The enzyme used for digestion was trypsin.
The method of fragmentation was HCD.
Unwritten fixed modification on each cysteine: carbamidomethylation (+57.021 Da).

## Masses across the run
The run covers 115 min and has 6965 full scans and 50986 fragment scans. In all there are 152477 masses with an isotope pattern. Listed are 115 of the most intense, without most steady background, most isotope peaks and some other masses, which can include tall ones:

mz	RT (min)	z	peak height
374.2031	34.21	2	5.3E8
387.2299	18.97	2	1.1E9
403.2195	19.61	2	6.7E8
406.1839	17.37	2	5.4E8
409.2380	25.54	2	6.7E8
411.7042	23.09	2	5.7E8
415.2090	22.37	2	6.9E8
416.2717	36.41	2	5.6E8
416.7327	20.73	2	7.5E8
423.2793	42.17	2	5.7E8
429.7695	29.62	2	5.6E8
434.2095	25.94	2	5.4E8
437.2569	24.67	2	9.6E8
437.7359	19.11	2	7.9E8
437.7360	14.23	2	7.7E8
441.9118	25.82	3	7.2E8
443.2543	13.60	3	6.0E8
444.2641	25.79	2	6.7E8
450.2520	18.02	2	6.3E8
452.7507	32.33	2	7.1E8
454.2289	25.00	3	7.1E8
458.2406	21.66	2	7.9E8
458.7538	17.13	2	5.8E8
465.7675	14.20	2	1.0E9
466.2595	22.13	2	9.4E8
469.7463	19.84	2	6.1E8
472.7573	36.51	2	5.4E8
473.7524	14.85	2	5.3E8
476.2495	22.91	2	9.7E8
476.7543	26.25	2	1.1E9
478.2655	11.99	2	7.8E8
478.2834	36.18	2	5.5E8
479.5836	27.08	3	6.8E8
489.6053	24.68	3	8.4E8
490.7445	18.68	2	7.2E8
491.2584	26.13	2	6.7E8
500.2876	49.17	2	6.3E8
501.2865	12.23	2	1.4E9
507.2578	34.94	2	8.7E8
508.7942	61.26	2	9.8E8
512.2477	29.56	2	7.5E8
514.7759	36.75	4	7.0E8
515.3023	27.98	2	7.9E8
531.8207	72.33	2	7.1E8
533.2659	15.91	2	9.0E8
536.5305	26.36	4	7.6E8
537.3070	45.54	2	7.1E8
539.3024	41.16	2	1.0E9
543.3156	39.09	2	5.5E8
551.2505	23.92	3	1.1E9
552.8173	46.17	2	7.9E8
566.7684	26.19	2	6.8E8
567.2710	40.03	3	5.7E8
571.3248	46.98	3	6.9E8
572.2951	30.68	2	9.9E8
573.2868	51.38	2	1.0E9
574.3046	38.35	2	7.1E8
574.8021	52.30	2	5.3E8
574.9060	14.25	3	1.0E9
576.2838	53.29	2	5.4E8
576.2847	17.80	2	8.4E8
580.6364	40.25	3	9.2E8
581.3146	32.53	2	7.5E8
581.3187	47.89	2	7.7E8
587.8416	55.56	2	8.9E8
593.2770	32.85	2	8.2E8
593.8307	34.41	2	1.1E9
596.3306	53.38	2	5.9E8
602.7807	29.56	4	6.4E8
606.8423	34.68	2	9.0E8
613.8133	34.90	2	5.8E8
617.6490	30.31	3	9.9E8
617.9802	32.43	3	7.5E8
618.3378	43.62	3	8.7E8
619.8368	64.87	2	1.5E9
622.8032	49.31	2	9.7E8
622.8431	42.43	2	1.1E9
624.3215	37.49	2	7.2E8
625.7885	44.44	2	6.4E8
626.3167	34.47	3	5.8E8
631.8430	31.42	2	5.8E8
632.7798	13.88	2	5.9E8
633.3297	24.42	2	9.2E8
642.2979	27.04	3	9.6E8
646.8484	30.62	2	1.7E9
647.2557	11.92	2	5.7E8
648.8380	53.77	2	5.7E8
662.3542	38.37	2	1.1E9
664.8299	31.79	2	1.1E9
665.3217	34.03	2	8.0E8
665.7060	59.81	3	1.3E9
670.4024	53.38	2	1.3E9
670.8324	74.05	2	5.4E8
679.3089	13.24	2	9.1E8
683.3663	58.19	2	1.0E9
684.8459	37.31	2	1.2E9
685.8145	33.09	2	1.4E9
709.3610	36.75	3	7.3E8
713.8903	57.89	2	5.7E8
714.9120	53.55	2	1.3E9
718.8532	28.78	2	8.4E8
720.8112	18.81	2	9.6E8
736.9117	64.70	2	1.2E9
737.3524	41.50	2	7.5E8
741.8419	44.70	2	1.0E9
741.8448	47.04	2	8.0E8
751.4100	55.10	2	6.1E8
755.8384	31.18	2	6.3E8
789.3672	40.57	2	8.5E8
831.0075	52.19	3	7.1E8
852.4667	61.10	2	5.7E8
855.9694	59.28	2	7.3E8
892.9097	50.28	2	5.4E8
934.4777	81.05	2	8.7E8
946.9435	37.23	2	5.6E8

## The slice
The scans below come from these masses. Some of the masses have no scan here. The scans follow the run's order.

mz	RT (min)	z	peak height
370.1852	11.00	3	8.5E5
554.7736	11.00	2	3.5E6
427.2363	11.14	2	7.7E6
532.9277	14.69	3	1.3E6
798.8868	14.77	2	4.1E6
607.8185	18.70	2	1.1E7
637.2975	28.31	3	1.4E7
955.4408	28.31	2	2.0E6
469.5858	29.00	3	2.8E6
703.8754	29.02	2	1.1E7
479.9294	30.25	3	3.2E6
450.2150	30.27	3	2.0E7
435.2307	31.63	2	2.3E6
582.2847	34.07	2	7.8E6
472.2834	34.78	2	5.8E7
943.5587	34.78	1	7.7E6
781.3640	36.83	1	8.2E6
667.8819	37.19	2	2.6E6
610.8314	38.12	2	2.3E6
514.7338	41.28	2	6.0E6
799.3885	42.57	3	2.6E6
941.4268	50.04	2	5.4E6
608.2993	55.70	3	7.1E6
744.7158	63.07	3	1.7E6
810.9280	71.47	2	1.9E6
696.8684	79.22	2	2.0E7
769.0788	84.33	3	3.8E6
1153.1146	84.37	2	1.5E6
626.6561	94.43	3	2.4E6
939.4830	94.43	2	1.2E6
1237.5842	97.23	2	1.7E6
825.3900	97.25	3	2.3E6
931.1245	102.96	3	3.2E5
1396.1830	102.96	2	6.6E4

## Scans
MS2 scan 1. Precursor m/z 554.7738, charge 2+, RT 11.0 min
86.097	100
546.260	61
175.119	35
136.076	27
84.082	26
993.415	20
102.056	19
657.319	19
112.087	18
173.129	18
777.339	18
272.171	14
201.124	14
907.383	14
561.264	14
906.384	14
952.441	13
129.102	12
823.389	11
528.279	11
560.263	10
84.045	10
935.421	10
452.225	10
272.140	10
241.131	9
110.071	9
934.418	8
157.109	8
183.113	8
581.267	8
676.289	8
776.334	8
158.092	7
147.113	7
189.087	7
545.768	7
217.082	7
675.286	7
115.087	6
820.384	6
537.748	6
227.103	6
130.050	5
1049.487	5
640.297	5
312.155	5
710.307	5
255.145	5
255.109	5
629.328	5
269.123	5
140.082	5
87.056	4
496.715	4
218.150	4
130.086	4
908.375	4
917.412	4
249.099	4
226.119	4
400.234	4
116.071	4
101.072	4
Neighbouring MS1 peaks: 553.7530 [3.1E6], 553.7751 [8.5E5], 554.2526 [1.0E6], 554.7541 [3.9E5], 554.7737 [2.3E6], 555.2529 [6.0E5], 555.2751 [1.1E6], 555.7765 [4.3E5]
Annotated peaks: 84.05 -> imm(E-H2O), 86.10 -> imm(L/I), 87.06 -> imm(N), 102.06 -> imm(E), 112.09 -> imm(R-NH3), 136.08 -> imm(Y), 157.11 -> y1-H2O, 158.09 -> y1-NH3, 175.12 -> y1, 269.12 -> b2-NH3, 452.23 -> y3, 528.28 -> b4, 545.77 -> prec-H2O++, 546.26 -> prec-NH3++, 581.27 -> y4, 629.33 -> a5, 640.30 -> b5-NH3, 657.32 -> b5, 710.31 -> y5, 820.38 -> b6, 823.39 -> y6, 917.41 -> b7-NH3, 934.42 -> b7, 935.42 -> y7-NH3, 952.44 -> y7
Best hit: REIEEYNR
Confidence: 0.99

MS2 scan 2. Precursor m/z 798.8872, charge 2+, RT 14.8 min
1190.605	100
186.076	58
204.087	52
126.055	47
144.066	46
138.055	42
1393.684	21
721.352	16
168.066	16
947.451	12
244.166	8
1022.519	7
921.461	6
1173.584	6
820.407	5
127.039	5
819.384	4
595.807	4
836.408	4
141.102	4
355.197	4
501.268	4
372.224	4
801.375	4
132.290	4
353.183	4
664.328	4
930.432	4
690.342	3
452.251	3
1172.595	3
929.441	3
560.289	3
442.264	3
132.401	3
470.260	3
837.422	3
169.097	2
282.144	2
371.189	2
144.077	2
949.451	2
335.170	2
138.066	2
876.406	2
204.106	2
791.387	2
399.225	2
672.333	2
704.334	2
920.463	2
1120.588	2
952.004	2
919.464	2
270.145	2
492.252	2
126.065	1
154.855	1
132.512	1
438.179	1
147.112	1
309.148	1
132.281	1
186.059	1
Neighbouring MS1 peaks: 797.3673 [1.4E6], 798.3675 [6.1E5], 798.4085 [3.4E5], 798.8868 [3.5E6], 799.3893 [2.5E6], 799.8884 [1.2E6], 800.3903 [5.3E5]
Annotated peaks: 138.06 -> HexNAc fragment oxonium, 141.10 -> a2, 144.07 -> HexNAc fragment oxonium, 147.11 -> y1, 168.07 -> HexNAc-2H2O oxonium, 169.10 -> b2, 186.08 -> HexNAc-H2O oxonium, 204.09 -> HexNAc oxonium, 244.17 -> y2, 270.15 -> b3, 353.18 -> b4-H2O, 355.20 -> y3-NH3, 371.19 -> b4, 372.22 -> y3, 399.23 -> int(PTTV), 442.26 -> a5, 452.25 -> b5-H2O, 470.26 -> b5, 501.27 -> y4, 560.29 -> y10++, 595.81 -> Y0++, 664.33 -> y5, 672.33 -> b7-H2O, 690.34 -> b7, 704.33 -> y6-NH3, 721.35 -> y6, 801.38 -> b8-H2O, 819.38 -> b8, 820.41 -> y7, 921.46 -> y8, 929.44 -> b9-H2O, 930.43 -> b9-NH3, 947.45 -> b9, 1022.52 -> y9, 1190.61 -> Y0, 1393.68 -> Y1
Best hit: APTTVGYEQPK and O-linked sugar of composition HexNAc2 (+406.159 Da), position not fixed by the fragments
Confidence: 0.90

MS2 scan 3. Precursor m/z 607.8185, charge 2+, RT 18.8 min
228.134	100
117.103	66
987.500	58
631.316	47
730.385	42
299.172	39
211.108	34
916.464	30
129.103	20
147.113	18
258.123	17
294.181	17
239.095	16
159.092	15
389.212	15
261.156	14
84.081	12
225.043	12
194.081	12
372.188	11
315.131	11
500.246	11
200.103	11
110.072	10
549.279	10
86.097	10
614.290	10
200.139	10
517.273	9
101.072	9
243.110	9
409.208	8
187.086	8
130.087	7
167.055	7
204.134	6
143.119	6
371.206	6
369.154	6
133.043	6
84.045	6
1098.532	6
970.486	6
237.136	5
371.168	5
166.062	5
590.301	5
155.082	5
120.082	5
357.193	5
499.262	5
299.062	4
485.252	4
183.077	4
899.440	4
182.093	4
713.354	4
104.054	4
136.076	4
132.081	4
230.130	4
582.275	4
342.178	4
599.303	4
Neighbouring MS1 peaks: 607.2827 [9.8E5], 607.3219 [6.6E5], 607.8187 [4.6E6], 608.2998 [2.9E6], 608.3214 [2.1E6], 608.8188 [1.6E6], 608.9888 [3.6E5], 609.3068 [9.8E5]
Annotated peaks: 84.05 -> imm(Q-NH3), 84.08 -> imm(K-NH3), 101.07 -> imm(Q), 129.10 -> y1-H2O, 130.09 -> y1-NH3, 147.11 -> y1, 159.09 -> imm(W), 200.10 -> int(QA), 200.14 -> a2, 204.13 -> y2, 211.11 -> b2-NH3, 228.13 -> b2, 230.13 -> int(AW-CO), 243.11 -> int(NQ), 258.12 -> int(AW), 261.16 -> y3, 299.17 -> b3, 342.18 -> int(VNQ), 357.19 -> int(AWV), 371.17 -> int(NQQ), 371.21 -> y4-H2O, 372.19 -> y4-NH3, 389.21 -> y4, 485.25 -> b4, 500.25 -> y5-NH3, 517.27 -> y5, 599.30 -> prec-NH3++, 614.29 -> y6-NH3, 631.32 -> y6, 713.35 -> y7-NH3, 730.39 -> y7, 899.44 -> y8-NH3, 916.46 -> y8, 987.50 -> y9, 1098.53 -> y10-NH3
Best hit: VQAWVNQQGGK
Confidence: 0.99

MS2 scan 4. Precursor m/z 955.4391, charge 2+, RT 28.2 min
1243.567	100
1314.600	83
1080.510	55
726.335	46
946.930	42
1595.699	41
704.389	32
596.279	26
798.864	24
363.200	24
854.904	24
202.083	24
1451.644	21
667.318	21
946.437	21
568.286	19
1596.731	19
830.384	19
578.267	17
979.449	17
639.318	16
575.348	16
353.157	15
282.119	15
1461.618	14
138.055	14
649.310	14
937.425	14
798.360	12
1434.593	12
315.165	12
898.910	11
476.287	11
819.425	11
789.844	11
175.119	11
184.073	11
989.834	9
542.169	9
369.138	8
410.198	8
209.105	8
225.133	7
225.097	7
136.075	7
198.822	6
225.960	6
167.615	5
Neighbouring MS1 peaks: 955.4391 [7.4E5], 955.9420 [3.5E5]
Annotated peaks: 136.08 -> imm(Y), 175.12 -> y1, 184.07 -> b2-H2O, 202.08 -> b2, 209.11 -> int(HA), 225.10 -> int(SH), 282.12 -> int(GSH), 315.17 -> b3, 353.16 -> int(GSHA), 363.20 -> y3, 476.29 -> y4, 568.29 -> a6, 575.35 -> y5, 578.27 -> b6-H2O, 596.28 -> b6, 639.32 -> a7, 649.31 -> b7-H2O, 667.32 -> b7, 704.39 -> y6, 726.34 -> y12++, 789.84 -> y14-NH3++, 798.36 -> y14++, 819.43 -> y7, 830.38 -> b8, 854.90 -> y15++, 946.44 -> prec-H2O++, 946.93 -> prec-NH3++, 979.45 -> y8, 1080.51 -> y9, 1243.57 -> y10, 1314.60 -> y11, 1434.59 -> b13, 1451.64 -> y12, 1595.70 -> y14
Best hit: NSIGSHAYTCDEVITSR
Confidence: 0.99

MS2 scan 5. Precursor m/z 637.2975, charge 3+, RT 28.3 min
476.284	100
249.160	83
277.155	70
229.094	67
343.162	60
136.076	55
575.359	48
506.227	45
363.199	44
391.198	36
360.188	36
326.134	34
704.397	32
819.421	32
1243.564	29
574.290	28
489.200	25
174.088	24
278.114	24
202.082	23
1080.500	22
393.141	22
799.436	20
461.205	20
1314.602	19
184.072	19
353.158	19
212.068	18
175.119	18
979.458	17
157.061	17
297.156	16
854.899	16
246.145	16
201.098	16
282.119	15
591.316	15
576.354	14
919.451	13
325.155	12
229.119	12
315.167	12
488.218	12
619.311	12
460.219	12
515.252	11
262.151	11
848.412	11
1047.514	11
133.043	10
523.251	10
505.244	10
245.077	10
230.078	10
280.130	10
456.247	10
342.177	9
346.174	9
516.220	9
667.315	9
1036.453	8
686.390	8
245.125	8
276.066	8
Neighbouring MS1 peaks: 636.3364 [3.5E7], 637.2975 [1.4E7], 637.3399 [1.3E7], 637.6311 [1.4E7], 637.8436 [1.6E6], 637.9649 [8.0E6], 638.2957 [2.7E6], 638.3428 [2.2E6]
Same neutral mass as scan 4, in a different charge state and at about the same time. Recurring here: that scan's y4, y6, y7, y8, y9, y10, y11 and y15++.
Annotated peaks: 133.04 -> imm(C(cam)), 136.08 -> imm(Y), 174.09 -> a2, 175.12 -> y1, 184.07 -> b2-H2O, 202.08 -> b2, 245.13 -> y2-NH3, 262.15 -> y2, 282.12 -> int(GSH), 297.16 -> b3-H2O, 315.17 -> b3, 325.16 -> b7-H2O++, 346.17 -> y3-NH3, 353.16 -> int(GSHA), 363.20 -> y3, 476.28 -> y4, 667.32 -> b7, 686.39 -> y6-H2O, 704.40 -> y6, 819.42 -> y7, 854.90 -> y15++, 979.46 -> y8, 1080.50 -> y9, 1243.56 -> y10, 1314.60 -> y11
Best hit: NSIGSHAYTCDEVITSR
Confidence: 0.99

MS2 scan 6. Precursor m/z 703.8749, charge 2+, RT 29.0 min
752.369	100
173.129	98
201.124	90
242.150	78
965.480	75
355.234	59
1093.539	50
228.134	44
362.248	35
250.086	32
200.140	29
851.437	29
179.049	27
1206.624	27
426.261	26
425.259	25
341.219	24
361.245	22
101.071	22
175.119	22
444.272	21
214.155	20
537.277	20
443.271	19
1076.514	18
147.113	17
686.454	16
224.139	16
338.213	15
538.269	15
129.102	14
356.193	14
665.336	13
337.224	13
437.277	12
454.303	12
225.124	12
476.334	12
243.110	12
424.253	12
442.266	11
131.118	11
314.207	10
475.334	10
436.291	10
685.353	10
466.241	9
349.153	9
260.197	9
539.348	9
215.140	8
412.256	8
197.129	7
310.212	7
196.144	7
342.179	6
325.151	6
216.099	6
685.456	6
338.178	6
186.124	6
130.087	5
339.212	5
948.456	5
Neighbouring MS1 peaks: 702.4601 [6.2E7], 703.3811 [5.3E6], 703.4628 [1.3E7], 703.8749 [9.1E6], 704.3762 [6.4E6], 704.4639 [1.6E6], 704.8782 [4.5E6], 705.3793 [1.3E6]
Annotated peaks: 101.07 -> imm(Q), 173.13 -> a2, 175.12 -> y1, 201.12 -> b2, 214.16 -> int(IQ-CO), 216.10 -> int(SQ), 242.15 -> int(IQ), 243.11 -> int(QN), 314.21 -> b3, 338.18 -> y2, 341.22 -> int(VIQ), 342.18 -> int(QNV), 356.19 -> int(IQN), 424.25 -> b4-H2O, 442.27 -> b4, 466.24 -> y3, 537.28 -> y4, 538.27 -> y9-H2O++, 665.34 -> y5, 752.37 -> y6, 851.44 -> y7, 948.46 -> y8-NH3, 965.48 -> y8, 1076.51 -> y9-NH3, 1093.54 -> y9, 1206.62 -> y10
Best hit: TVIQNVSQAQYR
Confidence: 0.99

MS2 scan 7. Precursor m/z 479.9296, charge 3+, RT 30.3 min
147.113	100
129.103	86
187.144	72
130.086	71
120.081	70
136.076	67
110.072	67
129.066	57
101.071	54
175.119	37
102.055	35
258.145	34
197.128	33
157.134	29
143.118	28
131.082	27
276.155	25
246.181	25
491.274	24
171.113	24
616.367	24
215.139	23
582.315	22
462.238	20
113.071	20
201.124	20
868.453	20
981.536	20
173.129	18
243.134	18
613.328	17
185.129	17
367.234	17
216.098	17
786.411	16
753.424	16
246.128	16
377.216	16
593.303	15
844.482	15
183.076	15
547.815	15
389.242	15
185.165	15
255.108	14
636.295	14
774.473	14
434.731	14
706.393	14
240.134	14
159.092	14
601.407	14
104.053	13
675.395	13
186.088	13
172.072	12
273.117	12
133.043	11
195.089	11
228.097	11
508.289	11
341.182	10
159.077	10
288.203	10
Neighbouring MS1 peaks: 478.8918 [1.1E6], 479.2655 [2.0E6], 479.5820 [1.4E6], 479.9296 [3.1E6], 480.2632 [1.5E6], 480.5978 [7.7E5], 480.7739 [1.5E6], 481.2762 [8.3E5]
Annotated peaks: 101.07 -> a2, 102.06 -> imm(E), 110.07 -> imm(H), 129.07 -> b2, 129.10 -> y1-H2O, 130.09 -> y1-NH3, 147.11 -> y1, 258.15 -> y2-H2O, 276.16 -> y2, 377.22 -> y7++, 389.24 -> y3, 434.73 -> y8++, 491.27 -> y9++, 547.82 -> y10++, 616.37 -> y6, 753.42 -> y7, 868.45 -> y8, 981.54 -> y9
Best hit: AGNTLLDHGAVIEK
Confidence: 0.99

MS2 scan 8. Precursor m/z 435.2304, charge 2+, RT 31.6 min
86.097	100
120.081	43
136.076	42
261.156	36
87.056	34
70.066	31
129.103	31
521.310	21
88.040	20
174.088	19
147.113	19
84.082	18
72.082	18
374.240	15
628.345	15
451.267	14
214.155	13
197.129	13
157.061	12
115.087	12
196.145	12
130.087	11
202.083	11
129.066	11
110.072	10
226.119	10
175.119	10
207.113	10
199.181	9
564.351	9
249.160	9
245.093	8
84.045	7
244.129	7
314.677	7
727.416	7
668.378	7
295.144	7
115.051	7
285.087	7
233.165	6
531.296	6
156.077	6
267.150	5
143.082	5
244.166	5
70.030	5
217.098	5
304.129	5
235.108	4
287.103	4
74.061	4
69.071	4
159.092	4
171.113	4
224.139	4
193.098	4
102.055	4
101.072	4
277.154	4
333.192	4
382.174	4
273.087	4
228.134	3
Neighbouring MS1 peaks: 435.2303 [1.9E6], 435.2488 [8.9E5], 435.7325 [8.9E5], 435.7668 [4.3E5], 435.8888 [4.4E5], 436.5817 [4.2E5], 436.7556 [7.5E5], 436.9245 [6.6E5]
Annotated peaks: 84.08 -> imm(K-NH3), 86.10 -> imm(L/I), 87.06 -> a1, 120.08 -> imm(F), 129.10 -> y1-H2O, 130.09 -> y1-NH3, 147.11 -> y1, 174.09 -> a2, 202.08 -> b2, 207.11 -> int(SF-CO), 217.10 -> int(SF-H2O), 228.13 -> int(IN), 235.11 -> int(SF), 244.13 -> y2-NH3, 261.16 -> y2, 267.15 -> int(FF-CO), 295.14 -> int(FF), 374.24 -> y3, 382.17 -> int(SFF), 521.31 -> y4, 668.38 -> y5
Best hit: NSFFINK
Confidence: 0.99

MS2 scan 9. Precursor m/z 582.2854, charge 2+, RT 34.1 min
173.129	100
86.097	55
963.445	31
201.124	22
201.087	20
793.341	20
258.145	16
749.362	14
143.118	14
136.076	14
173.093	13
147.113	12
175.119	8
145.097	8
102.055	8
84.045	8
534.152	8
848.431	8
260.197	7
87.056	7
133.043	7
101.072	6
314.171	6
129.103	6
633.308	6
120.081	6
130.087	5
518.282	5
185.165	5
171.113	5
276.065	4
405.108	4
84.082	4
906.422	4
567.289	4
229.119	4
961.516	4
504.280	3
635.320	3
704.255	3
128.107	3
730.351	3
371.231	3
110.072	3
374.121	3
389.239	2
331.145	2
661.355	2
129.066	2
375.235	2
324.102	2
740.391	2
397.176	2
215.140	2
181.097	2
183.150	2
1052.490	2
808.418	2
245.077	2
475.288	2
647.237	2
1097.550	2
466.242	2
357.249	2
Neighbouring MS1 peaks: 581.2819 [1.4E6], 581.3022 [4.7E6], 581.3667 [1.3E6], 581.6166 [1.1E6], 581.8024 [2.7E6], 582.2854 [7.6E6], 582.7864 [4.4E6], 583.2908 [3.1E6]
Annotated peaks: 84.05 -> imm(E-H2O), 84.08 -> imm(K-NH3), 86.10 -> imm(L/I), 102.06 -> imm(E), 129.10 -> y1-H2O, 130.09 -> y1-NH3, 133.04 -> imm(C(cam)), 143.12 -> int(LG-CO), 147.11 -> y1, 171.11 -> int(LG), 173.13 -> a2, 201.12 -> b2, 245.08 -> int(DE), 258.15 -> b3, 260.20 -> y2, 276.07 -> int(CD), 331.15 -> int(GLC), 371.23 -> b4, 374.12 -> int(DEE), 389.24 -> y3, 397.18 -> y6++, 405.11 -> int(CDE), 518.28 -> y4, 534.15 -> int(CDEE), 633.31 -> y5, 793.34 -> y6, 906.42 -> y7, 963.45 -> y8
Best hit: SLGLCDEEIK
Confidence: 0.99

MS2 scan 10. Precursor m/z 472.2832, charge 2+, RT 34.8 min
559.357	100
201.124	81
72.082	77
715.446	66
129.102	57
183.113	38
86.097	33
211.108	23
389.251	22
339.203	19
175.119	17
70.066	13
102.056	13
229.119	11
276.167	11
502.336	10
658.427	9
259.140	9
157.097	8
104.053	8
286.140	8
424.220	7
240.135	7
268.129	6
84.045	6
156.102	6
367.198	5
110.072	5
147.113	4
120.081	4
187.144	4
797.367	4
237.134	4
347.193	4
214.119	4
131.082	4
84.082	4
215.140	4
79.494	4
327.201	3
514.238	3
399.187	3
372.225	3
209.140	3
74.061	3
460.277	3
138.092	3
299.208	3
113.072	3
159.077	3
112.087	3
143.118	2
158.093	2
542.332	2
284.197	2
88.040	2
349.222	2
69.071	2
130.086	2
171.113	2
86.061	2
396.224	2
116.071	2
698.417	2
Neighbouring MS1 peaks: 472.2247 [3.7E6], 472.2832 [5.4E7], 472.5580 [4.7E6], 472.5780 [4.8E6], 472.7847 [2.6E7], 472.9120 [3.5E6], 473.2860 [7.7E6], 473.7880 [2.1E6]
Annotated peaks: 72.08 -> imm(V), 74.06 -> imm(T), 84.05 -> imm(E-H2O), 86.10 -> imm(L/I), 102.06 -> a1, 112.09 -> imm(R-NH3), 129.10 -> int(VG-CO), 143.12 -> int(GL-CO), 157.10 -> int(VG), 158.09 -> y1-NH3, 171.11 -> int(GL), 175.12 -> y1, 187.14 -> int(IT-CO), 201.12 -> a2, 211.11 -> b2-H2O, 214.12 -> int(GVG), 215.14 -> int(IT), 229.12 -> b2, 259.14 -> y2-NH3, 268.13 -> b3-H2O, 276.17 -> y2, 284.20 -> int(GLI), 286.14 -> b3, 327.20 -> int(GVGL), 349.22 -> y7-H2O++, 367.20 -> b4-H2O, 372.23 -> y3-NH3, 389.25 -> y3, 424.22 -> b5-H2O, 502.34 -> y4, 542.33 -> y5-NH3, 559.36 -> y5, 658.43 -> y6, 698.42 -> y7-NH3, 715.45 -> y7
Best hit: EVGVGLITR
Confidence: 0.99

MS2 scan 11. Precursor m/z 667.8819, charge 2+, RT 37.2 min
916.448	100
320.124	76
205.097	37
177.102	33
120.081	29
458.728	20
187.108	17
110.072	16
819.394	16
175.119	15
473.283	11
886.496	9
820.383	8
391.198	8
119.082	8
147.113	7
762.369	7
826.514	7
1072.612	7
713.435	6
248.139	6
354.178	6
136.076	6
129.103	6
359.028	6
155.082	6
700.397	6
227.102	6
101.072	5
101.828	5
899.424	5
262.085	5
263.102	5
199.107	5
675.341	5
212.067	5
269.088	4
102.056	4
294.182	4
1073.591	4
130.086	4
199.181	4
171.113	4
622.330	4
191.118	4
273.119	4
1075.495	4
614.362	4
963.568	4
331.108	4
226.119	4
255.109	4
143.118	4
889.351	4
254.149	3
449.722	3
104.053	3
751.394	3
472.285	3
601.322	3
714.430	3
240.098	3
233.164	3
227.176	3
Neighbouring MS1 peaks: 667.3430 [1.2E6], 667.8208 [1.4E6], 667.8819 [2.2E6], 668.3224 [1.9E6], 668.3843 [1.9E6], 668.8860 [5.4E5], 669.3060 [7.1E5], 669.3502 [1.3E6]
Annotated peaks: 110.07 -> imm(H), 175.12 -> y1, 255.11 -> b3-H2O, 273.12 -> b3, 354.18 -> b4-H2O, 473.28 -> y9-H2O++, 614.36 -> y6, 622.33 -> b6, 713.44 -> y7, 826.51 -> y8, 963.57 -> y9
Best hit: NGTVHLVIATPGR
Confidence: 0.75

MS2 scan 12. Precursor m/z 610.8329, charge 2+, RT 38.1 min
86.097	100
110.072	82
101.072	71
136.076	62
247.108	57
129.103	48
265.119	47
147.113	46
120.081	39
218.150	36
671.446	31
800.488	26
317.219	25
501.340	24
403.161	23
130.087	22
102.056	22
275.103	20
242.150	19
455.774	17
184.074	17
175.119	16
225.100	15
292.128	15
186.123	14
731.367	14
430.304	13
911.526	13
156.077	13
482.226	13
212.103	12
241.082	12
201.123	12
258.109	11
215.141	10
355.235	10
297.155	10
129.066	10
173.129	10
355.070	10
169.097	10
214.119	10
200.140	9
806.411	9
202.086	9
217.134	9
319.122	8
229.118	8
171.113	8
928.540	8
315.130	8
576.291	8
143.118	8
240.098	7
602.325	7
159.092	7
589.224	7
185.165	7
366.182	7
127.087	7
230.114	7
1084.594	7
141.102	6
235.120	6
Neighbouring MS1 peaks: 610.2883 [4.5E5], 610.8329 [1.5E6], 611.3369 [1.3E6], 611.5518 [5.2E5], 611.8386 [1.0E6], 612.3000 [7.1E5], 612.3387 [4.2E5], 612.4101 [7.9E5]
Annotated peaks: 86.10 -> imm(L/I), 101.07 -> imm(Q), 102.06 -> a1, 129.10 -> y1-H2O, 130.09 -> y1-NH3, 136.08 -> imm(Y), 143.12 -> int(GL-CO), 147.11 -> y1, 171.11 -> int(GL), 200.14 -> y2-H2O, 201.12 -> y2-NH3, 218.15 -> y2, 230.11 -> int(QE-CO), 240.10 -> int(QE-H2O), 242.15 -> int(GLA), 258.11 -> int(QE), 265.12 -> a2, 275.10 -> b2-H2O, 292.13 -> int(YQ), 315.13 -> int(QEG), 317.22 -> y3, 355.24 -> int(GLAL), 403.16 -> b3-H2O, 430.30 -> y4, 455.77 -> y9-H2O++, 501.34 -> y5, 589.22 -> b5-H2O, 671.45 -> y7, 800.49 -> y8, 911.53 -> y9-NH3, 928.54 -> y9
Best hit: EYQEGLALVAK
Confidence: 0.99

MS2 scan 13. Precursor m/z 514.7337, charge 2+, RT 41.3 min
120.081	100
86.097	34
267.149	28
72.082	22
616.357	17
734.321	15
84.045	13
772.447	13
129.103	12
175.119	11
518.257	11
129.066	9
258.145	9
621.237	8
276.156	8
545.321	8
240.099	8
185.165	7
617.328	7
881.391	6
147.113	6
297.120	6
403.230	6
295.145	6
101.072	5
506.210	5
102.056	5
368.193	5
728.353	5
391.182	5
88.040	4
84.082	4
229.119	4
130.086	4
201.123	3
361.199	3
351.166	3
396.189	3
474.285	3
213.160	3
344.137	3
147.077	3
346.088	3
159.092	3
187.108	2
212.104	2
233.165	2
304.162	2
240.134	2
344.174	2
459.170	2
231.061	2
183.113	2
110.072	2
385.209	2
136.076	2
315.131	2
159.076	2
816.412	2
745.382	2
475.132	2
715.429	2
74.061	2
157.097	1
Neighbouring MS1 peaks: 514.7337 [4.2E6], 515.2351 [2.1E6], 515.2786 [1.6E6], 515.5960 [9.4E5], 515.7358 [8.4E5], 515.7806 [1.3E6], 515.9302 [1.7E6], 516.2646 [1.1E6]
Annotated peaks: 84.05 -> imm(E-H2O), 84.08 -> imm(K-NH3), 86.10 -> imm(L/I), 88.04 -> imm(D), 102.06 -> imm(E), 120.08 -> imm(F), 129.10 -> y1-H2O, 130.09 -> y1-NH3, 147.11 -> y1, 201.12 -> int(LD-CO), 229.12 -> int(LD), 231.06 -> int(DD), 258.15 -> y2-H2O, 267.15 -> a2, 276.16 -> y2, 295.15 -> b2, 346.09 -> int(DDD), 391.18 -> y3, 459.17 -> int(LDDD), 475.13 -> int(DDDE), 506.21 -> y4, 621.24 -> y5, 734.32 -> y6, 881.39 -> y7
Best hit: FFLDDDEK
Confidence: 0.99
Looks chimeric with: EQGVAALWR (2+), giving 175.12 -> y1, 315.13 -> b3, 361.20 -> y2, 474.29 -> y3, 545.32 -> y4, 616.36 -> y5, 715.43 -> y6, 772.45 -> y7

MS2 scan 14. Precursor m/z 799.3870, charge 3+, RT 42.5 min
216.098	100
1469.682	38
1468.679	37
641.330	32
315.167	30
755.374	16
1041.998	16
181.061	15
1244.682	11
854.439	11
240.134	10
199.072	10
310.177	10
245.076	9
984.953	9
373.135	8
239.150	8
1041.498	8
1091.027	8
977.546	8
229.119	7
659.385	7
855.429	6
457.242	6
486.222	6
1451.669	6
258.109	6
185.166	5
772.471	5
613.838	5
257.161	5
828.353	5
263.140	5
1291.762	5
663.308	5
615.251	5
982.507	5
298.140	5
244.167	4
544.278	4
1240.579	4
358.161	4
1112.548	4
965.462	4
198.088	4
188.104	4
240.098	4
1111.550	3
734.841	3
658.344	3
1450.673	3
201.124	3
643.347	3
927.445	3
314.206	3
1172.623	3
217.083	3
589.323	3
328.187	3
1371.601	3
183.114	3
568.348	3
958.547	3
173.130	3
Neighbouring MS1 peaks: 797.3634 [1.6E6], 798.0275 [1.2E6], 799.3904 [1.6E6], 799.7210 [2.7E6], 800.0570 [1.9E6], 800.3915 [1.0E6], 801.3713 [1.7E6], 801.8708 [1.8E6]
Annotated peaks: 188.10 -> a2, 198.09 -> b2-H2O, 199.07 -> b2-NH3, 201.12 -> int(LD-CO), 216.10 -> b2, 217.08 -> int(DE-CO), 229.12 -> int(LD), 240.10 -> int(EQ-H2O), 245.08 -> int(DE), 257.16 -> int(QK), 258.11 -> int(EQ), 298.14 -> b3-NH3, 310.18 -> y2, 315.17 -> b3, 328.19 -> int(VLD), 358.16 -> int(LDE), 373.14 -> int(DEQ), 457.24 -> y3, 486.22 -> int(LDEQ), 544.28 -> y4, 641.33 -> y5, 734.84 -> y12++, 755.37 -> y6, 854.44 -> y7, 927.45 -> y15++, 965.46 -> y8-NH3, 982.51 -> y8, 984.95 -> y16++, 1041.50 -> y17++, 1042.00 -> y17++ iso1, 1091.03 -> y18++, 1111.55 -> y9, 1112.55 -> y9 iso1, 1240.58 -> y10, 1450.67 -> y12-H2O, 1451.67 -> y12-NH3, 1468.68 -> y12, 1469.68 -> y12 iso1
Best hit: SQVLDEQKPMEEQVNPSFYK
Confidence: 0.99

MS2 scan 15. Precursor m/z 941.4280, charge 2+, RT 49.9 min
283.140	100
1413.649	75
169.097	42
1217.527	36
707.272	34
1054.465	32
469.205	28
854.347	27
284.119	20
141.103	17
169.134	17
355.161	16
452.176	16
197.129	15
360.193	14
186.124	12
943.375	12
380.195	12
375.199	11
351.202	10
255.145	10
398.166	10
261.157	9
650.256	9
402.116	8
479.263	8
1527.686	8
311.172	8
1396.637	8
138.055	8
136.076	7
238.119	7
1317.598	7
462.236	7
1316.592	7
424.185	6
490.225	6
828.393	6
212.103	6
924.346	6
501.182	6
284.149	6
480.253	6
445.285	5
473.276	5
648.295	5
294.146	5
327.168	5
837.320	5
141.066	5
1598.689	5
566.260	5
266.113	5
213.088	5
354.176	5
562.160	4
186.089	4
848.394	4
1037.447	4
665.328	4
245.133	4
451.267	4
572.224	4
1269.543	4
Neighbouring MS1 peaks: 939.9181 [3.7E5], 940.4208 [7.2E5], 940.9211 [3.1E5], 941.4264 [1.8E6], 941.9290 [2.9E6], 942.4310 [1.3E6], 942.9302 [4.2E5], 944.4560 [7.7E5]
Annotated peaks: 136.08 -> imm(Y), 141.10 -> int(PA-CO), 169.10 -> int(PA), 169.13 -> int(PV-CO), 186.09 -> int(AN), 197.13 -> int(PV), 212.10 -> int(NP), 213.09 -> int(DP), 261.16 -> y2, 266.11 -> b3-H2O, 283.14 -> int(PAN), 311.17 -> int(NPV), 327.17 -> a4, 355.16 -> b4, 360.19 -> int(PVY), 375.20 -> y3, 380.20 -> int(PANP), 398.17 -> int(DPAN), 452.18 -> b5-NH3, 469.21 -> b5, 473.28 -> int(PVYL), 479.26 -> int(PANPV), 490.23 -> y4, 566.26 -> b6, 648.30 -> b7-NH3, 650.26 -> y5, 665.33 -> b7, 707.27 -> y6, 828.39 -> b8, 837.32 -> y7-NH3, 848.39 -> y15++, 854.35 -> y7, 924.35 -> y8-NH3, 1037.45 -> y9-NH3, 1054.47 -> y9, 1217.53 -> y10, 1316.59 -> y11, 1317.60 -> y11 iso1, 1396.64 -> y12-NH3, 1413.65 -> y12, 1527.69 -> y13
Best hit: ADPANPVYLSFGCDNNK
Confidence: 0.99

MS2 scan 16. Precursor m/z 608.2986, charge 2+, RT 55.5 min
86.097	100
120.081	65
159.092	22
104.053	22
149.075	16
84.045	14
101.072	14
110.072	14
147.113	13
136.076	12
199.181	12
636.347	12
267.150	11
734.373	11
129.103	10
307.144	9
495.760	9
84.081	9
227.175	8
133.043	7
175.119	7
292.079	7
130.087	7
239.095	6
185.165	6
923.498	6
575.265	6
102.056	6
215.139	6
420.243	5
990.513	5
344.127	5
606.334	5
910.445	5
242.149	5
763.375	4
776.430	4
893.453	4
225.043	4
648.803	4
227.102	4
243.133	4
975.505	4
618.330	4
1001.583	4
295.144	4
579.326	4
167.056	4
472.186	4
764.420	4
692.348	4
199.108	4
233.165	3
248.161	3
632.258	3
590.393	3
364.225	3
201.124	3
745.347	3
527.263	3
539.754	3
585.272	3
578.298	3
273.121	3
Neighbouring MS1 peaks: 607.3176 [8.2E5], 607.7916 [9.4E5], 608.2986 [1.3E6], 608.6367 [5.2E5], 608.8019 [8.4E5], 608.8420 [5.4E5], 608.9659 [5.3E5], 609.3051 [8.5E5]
Annotated peaks: 84.08 -> imm(K-NH3), 86.10 -> imm(L/I), 104.05 -> imm(M), 120.08 -> imm(F), 129.10 -> y1-H2O, 130.09 -> y1-NH3, 133.04 -> imm(C(cam)), 147.11 -> y1, 159.09 -> imm(W), 248.16 -> y2, 292.08 -> b2, 420.24 -> y4, 776.43 -> y7, 923.50 -> y8
Best hit: MCFGIWTATK as its M+1 isotope
Confidence: 0.70

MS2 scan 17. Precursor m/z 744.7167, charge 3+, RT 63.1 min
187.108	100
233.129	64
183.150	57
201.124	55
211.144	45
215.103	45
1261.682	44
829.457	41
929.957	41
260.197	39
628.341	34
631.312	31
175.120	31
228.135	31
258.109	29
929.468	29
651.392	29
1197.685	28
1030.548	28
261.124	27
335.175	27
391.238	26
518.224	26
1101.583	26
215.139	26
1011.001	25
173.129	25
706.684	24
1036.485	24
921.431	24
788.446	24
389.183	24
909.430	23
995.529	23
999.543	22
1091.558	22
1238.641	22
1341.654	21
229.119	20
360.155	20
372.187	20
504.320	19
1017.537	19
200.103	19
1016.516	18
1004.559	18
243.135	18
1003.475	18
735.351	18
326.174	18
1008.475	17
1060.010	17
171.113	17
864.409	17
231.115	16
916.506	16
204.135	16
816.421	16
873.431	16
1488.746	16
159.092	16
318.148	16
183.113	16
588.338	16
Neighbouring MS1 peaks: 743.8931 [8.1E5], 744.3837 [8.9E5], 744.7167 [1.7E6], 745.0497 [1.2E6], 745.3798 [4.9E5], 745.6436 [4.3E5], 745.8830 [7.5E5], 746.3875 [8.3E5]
Annotated peaks: 183.15 -> a2, 211.14 -> b2, 258.11 -> int(GAE), 260.20 -> y2, 318.15 -> int(PYG), 389.18 -> int(PYGA), 391.24 -> y3, 504.32 -> y4, 518.22 -> int(PYGAE), 631.31 -> b6, 651.39 -> y5, 706.68 -> y18+++, 735.35 -> y12-H2O++, 788.45 -> y6, 864.41 -> b15++, 873.43 -> b8, 916.51 -> y7, 929.47 -> y16++, 1011.00 -> y17++, 1030.55 -> y8, 1101.58 -> y9, 1341.65 -> y11-NH3
Best hit: LPYGAELEEQANQHFLMIK as its M+1 isotope
Confidence: 0.98

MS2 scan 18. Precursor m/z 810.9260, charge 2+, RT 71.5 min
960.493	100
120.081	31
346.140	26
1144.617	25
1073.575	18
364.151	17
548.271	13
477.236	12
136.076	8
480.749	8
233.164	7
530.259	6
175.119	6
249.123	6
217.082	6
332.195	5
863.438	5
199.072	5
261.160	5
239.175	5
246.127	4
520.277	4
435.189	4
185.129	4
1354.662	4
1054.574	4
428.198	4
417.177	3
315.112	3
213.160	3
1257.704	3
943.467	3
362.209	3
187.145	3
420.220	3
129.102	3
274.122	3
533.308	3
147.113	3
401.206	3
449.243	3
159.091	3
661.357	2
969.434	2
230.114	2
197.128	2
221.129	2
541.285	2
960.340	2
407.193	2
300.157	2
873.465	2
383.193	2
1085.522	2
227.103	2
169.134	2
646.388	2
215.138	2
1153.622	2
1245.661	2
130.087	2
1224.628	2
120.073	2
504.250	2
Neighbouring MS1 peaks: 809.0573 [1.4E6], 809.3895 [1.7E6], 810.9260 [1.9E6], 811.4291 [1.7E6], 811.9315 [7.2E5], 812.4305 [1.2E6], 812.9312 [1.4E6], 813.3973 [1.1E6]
Annotated peaks: 120.08 -> imm(F), 175.12 -> y1, 185.13 -> int(IA), 199.07 -> b2-H2O, 217.08 -> b2, 221.13 -> int(TF-CO), 233.16 -> int(FI-CO), 246.13 -> int(CL-CO), 249.12 -> int(TF), 261.16 -> int(FI), 274.12 -> int(CL), 315.11 -> int(PGC), 332.20 -> int(FIA), 346.14 -> b3-H2O, 362.21 -> int(TFI), 364.15 -> b3, 420.22 -> y4, 428.20 -> int(LPGC), 449.24 -> a4, 477.24 -> b4, 480.75 -> y9++, 520.28 -> a5, 530.26 -> b5-H2O, 533.31 -> y5, 541.29 -> int(PGCLL), 548.27 -> b5, 646.39 -> y6, 661.36 -> b6, 863.44 -> y8, 943.47 -> y9-NH3, 960.49 -> y9, 1073.58 -> y10, 1144.62 -> y11, 1257.70 -> y12
Best hit: DTFIALPGCLLSTGR
Confidence: 0.99

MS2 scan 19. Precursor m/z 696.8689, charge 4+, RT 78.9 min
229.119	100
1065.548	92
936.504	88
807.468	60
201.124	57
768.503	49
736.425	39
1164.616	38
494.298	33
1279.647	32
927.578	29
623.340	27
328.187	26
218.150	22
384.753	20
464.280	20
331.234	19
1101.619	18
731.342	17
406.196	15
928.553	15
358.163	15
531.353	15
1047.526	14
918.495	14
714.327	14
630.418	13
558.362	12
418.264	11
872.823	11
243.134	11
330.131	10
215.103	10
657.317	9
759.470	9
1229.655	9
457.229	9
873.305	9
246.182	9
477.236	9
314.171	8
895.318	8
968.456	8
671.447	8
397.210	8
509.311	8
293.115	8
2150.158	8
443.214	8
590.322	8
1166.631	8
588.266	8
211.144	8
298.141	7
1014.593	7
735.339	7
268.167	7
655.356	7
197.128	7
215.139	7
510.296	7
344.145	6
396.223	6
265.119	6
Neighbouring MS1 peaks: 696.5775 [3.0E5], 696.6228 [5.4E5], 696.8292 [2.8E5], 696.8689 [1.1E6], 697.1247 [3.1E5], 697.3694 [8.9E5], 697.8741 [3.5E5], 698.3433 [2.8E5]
Annotated peaks: 201.12 -> b2, 246.18 -> y2, 298.14 -> b3-H2O, 418.26 -> y4, 464.28 -> y9++, 531.35 -> y5, 630.42 -> y6, 759.47 -> y7, 1014.59 -> y10, 1101.62 -> y11, 1229.66 -> y12
Best hit: LSN[+0.9840]GVEMPVIGLGTWQSSPAEVITAVK
Confidence: 0.50
Competing matches: LSNGVEMPVIGLGTWQ[+0.9840]SSPAEVITAVK (0.30); LSNGVEMPVIGLGTWQSSPAEVITAVK as its M+1 isotope (0.05)

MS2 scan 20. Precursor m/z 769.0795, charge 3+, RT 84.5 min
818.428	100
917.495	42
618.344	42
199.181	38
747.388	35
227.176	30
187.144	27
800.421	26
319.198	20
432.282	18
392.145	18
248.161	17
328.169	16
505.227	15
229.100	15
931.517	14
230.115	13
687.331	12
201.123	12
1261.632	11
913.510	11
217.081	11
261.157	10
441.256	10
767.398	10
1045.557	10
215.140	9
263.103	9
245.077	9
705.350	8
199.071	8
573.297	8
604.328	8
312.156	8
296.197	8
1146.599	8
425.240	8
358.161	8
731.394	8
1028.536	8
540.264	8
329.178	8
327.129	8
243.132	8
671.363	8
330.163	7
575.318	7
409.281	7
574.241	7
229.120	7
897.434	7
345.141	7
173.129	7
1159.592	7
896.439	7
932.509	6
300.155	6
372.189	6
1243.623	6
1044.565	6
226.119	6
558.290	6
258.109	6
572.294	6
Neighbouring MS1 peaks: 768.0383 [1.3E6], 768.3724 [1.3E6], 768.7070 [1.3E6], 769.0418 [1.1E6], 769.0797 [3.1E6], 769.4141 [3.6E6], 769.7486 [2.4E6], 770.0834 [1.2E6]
Annotated peaks: 173.13 -> int(LS-CO), 199.07 -> int(DT-H2O), 199.18 -> a2, 201.12 -> int(LS), 215.14 -> int(EL-CO), 217.08 -> int(DT), 227.18 -> b2, 229.12 -> int(LD), 230.12 -> int(TQ), 243.13 -> int(EL), 245.08 -> int(DE), 248.16 -> y2, 258.11 -> int(AEG), 263.10 -> int(FD), 300.16 -> int(VAE), 319.20 -> y3, 327.13 -> int(DTQ-H2O), 345.14 -> int(DTQ), 358.16 -> int(DEL), 392.15 -> int(FDE), 432.28 -> y4, 505.23 -> int(LFDE), 618.34 -> y6, 731.39 -> b6, 747.39 -> y7, 800.42 -> b7-H2O, 818.43 -> b7, 913.51 -> b8-H2O, 917.50 -> y9, 931.52 -> b8, 1028.54 -> y10-NH3, 1045.56 -> y10, 1146.60 -> y11, 1243.62 -> y12-H2O, 1261.63 -> y12
Best hit: ILFDELSLLDTQVAEGELATK
Confidence: 0.99

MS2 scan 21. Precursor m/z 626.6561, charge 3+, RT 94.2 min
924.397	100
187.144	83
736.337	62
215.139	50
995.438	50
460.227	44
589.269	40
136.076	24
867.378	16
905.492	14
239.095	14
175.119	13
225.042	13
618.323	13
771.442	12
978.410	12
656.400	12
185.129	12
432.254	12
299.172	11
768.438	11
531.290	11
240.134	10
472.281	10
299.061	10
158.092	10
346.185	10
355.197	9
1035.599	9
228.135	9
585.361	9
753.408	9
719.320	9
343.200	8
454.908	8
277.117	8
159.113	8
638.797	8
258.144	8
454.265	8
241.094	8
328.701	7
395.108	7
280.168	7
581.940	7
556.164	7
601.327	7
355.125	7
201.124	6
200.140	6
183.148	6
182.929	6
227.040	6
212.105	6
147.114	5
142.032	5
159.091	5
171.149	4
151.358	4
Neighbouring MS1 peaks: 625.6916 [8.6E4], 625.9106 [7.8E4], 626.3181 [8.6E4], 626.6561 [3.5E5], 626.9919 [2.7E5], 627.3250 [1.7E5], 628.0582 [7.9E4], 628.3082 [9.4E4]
Annotated peaks: 158.09 -> y1-NH3, 175.12 -> y1, 185.13 -> int(AL), 187.14 -> a2, 200.14 -> int(NL-CO), 215.14 -> b2, 228.14 -> int(NL), 240.13 -> int(VSA-H2O), 258.14 -> int(VSA), 277.12 -> int(FE), 299.17 -> int(LAN), 343.20 -> int(SALA), 346.19 -> y3, 454.27 -> b5-H2O, 460.23 -> y4, 472.28 -> b5, 585.36 -> b6, 589.27 -> y5, 638.80 -> y12-NH3++, 656.40 -> b7, 736.34 -> y6, 753.41 -> b8-NH3, 867.38 -> y7, 924.40 -> y8, 978.41 -> y9-NH3, 995.44 -> y9
Best hit: TLVSALANLAGMFENGNR
Confidence: 0.99

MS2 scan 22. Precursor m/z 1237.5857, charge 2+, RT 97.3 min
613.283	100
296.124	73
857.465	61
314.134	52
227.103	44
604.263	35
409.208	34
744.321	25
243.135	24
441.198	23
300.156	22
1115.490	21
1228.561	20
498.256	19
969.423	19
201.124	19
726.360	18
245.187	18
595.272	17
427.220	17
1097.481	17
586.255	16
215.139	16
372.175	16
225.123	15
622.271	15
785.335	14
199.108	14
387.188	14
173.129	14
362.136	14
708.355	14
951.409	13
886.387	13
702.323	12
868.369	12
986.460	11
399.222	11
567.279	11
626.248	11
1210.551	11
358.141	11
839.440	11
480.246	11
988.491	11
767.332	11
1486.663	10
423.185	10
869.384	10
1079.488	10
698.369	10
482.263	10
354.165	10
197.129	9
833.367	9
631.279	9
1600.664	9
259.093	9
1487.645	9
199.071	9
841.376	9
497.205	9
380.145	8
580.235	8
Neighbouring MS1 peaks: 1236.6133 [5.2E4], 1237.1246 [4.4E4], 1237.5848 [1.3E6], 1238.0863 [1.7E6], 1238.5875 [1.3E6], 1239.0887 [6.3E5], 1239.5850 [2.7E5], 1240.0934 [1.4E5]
Annotated peaks: 215.14 -> a2, 225.12 -> b2-H2O, 243.14 -> b2, 245.19 -> y2, 296.12 -> int(PES-H2O), 300.16 -> int(IAD), 314.13 -> int(PES), 354.17 -> b3-H2O, 358.14 -> int(EMP), 362.14 -> int(ESY-H2O), 372.18 -> b3, 380.15 -> int(ESY), 387.19 -> int(SIAD), 427.22 -> int(PESI), 441.20 -> b4-H2O, 498.26 -> int(PESIA), 604.26 -> b5-H2O, 613.28 -> int(PESIAD), 622.27 -> b5, 767.33 -> b6-H2O, 785.34 -> b6, 839.44 -> y8-H2O, 857.47 -> y8, 868.37 -> b7-H2O, 886.39 -> b7, 969.42 -> b8-H2O, 988.49 -> y9, 1097.48 -> b9-H2O, 1115.49 -> b9, 1210.55 -> b10-H2O, 1228.56 -> b10, 1486.66 -> b12, 1600.66 -> b13-NH3
Best hit: EIESYYTTQIEEMPESIADLI
Confidence: 0.99

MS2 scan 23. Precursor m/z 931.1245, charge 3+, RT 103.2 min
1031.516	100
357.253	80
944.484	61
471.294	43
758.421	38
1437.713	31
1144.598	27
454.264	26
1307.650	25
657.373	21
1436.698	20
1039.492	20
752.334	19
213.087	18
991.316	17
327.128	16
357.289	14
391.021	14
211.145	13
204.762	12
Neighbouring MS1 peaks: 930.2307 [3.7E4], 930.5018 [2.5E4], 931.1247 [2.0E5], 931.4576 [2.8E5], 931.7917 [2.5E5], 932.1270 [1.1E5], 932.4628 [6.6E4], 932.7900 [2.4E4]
Annotated peaks: 211.15 -> int(PL), 213.09 -> b2-H2O, 327.13 -> b3-H2O, 357.25 -> y3, 454.26 -> y4-NH3, 471.29 -> y4, 657.37 -> y5, 758.42 -> y6, 944.48 -> y8, 1031.52 -> y9, 1144.60 -> y10, 1307.65 -> y11, 1436.70 -> y12, 1437.71 -> y12 iso1
Best hit: ETNPPETVTSWIEYLSGETWNPLK
Confidence: 0.90

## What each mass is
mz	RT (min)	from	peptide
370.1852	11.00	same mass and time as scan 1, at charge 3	REIEEYNR
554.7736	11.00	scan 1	REIEEYNR
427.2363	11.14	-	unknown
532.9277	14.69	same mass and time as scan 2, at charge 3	APTTVGYEQPK + O-linked sugar of composition HexNAc2 (+406.159 Da) (site open)
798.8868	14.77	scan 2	APTTVGYEQPK and O-linked sugar of composition HexNAc2 (+406.159 Da), position not fixed by the fragments
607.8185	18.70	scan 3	VQAWVNQQGGK
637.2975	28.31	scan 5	NSIGSHAYTCDEVITSR
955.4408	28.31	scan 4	NSIGSHAYTCDEVITSR
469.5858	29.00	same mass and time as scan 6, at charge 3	TVIQNVSQAQYR
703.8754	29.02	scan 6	TVIQNVSQAQYR
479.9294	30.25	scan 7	AGNTLLDHGAVIEK
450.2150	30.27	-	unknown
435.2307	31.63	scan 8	NSFFINK
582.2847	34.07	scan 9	SLGLCDEEIK
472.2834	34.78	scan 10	EVGVGLITR
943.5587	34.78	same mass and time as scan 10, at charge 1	EVGVGLITR
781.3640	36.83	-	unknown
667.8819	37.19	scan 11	NGTVHLVIATPGR (uncertain)
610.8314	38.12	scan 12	EYQEGLALVAK
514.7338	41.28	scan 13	FFLDDDEK
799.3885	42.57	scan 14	SQVLDEQKPMEEQVNPSFYK
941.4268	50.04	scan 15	ADPANPVYLSFGCDNNK
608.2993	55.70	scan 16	MCFGIWTATK as its M+1 isotope (uncertain)
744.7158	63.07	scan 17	LPYGAELEEQANQHFLMIK as its M+1 isotope
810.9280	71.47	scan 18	DTFIALPGCLLSTGR
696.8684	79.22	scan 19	LSN[+0.9840]GVEMPVIGLGTWQSSPAEVITAVK (uncertain)
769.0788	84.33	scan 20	ILFDELSLLDTQVAEGELATK
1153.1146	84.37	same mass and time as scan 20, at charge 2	ILFDELSLLDTQVAEGELATK
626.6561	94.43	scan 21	TLVSALANLAGMFENGNR
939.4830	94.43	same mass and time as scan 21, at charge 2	TLVSALANLAGMFENGNR
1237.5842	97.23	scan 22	EIESYYTTQIEEMPESIADLI
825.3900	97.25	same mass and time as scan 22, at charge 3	EIESYYTTQIEEMPESIADLI
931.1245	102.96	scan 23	ETNPPETVTSWIEYLSGETWNPLK
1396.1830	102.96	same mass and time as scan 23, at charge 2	ETNPPETVTSWIEYLSGETWNPLK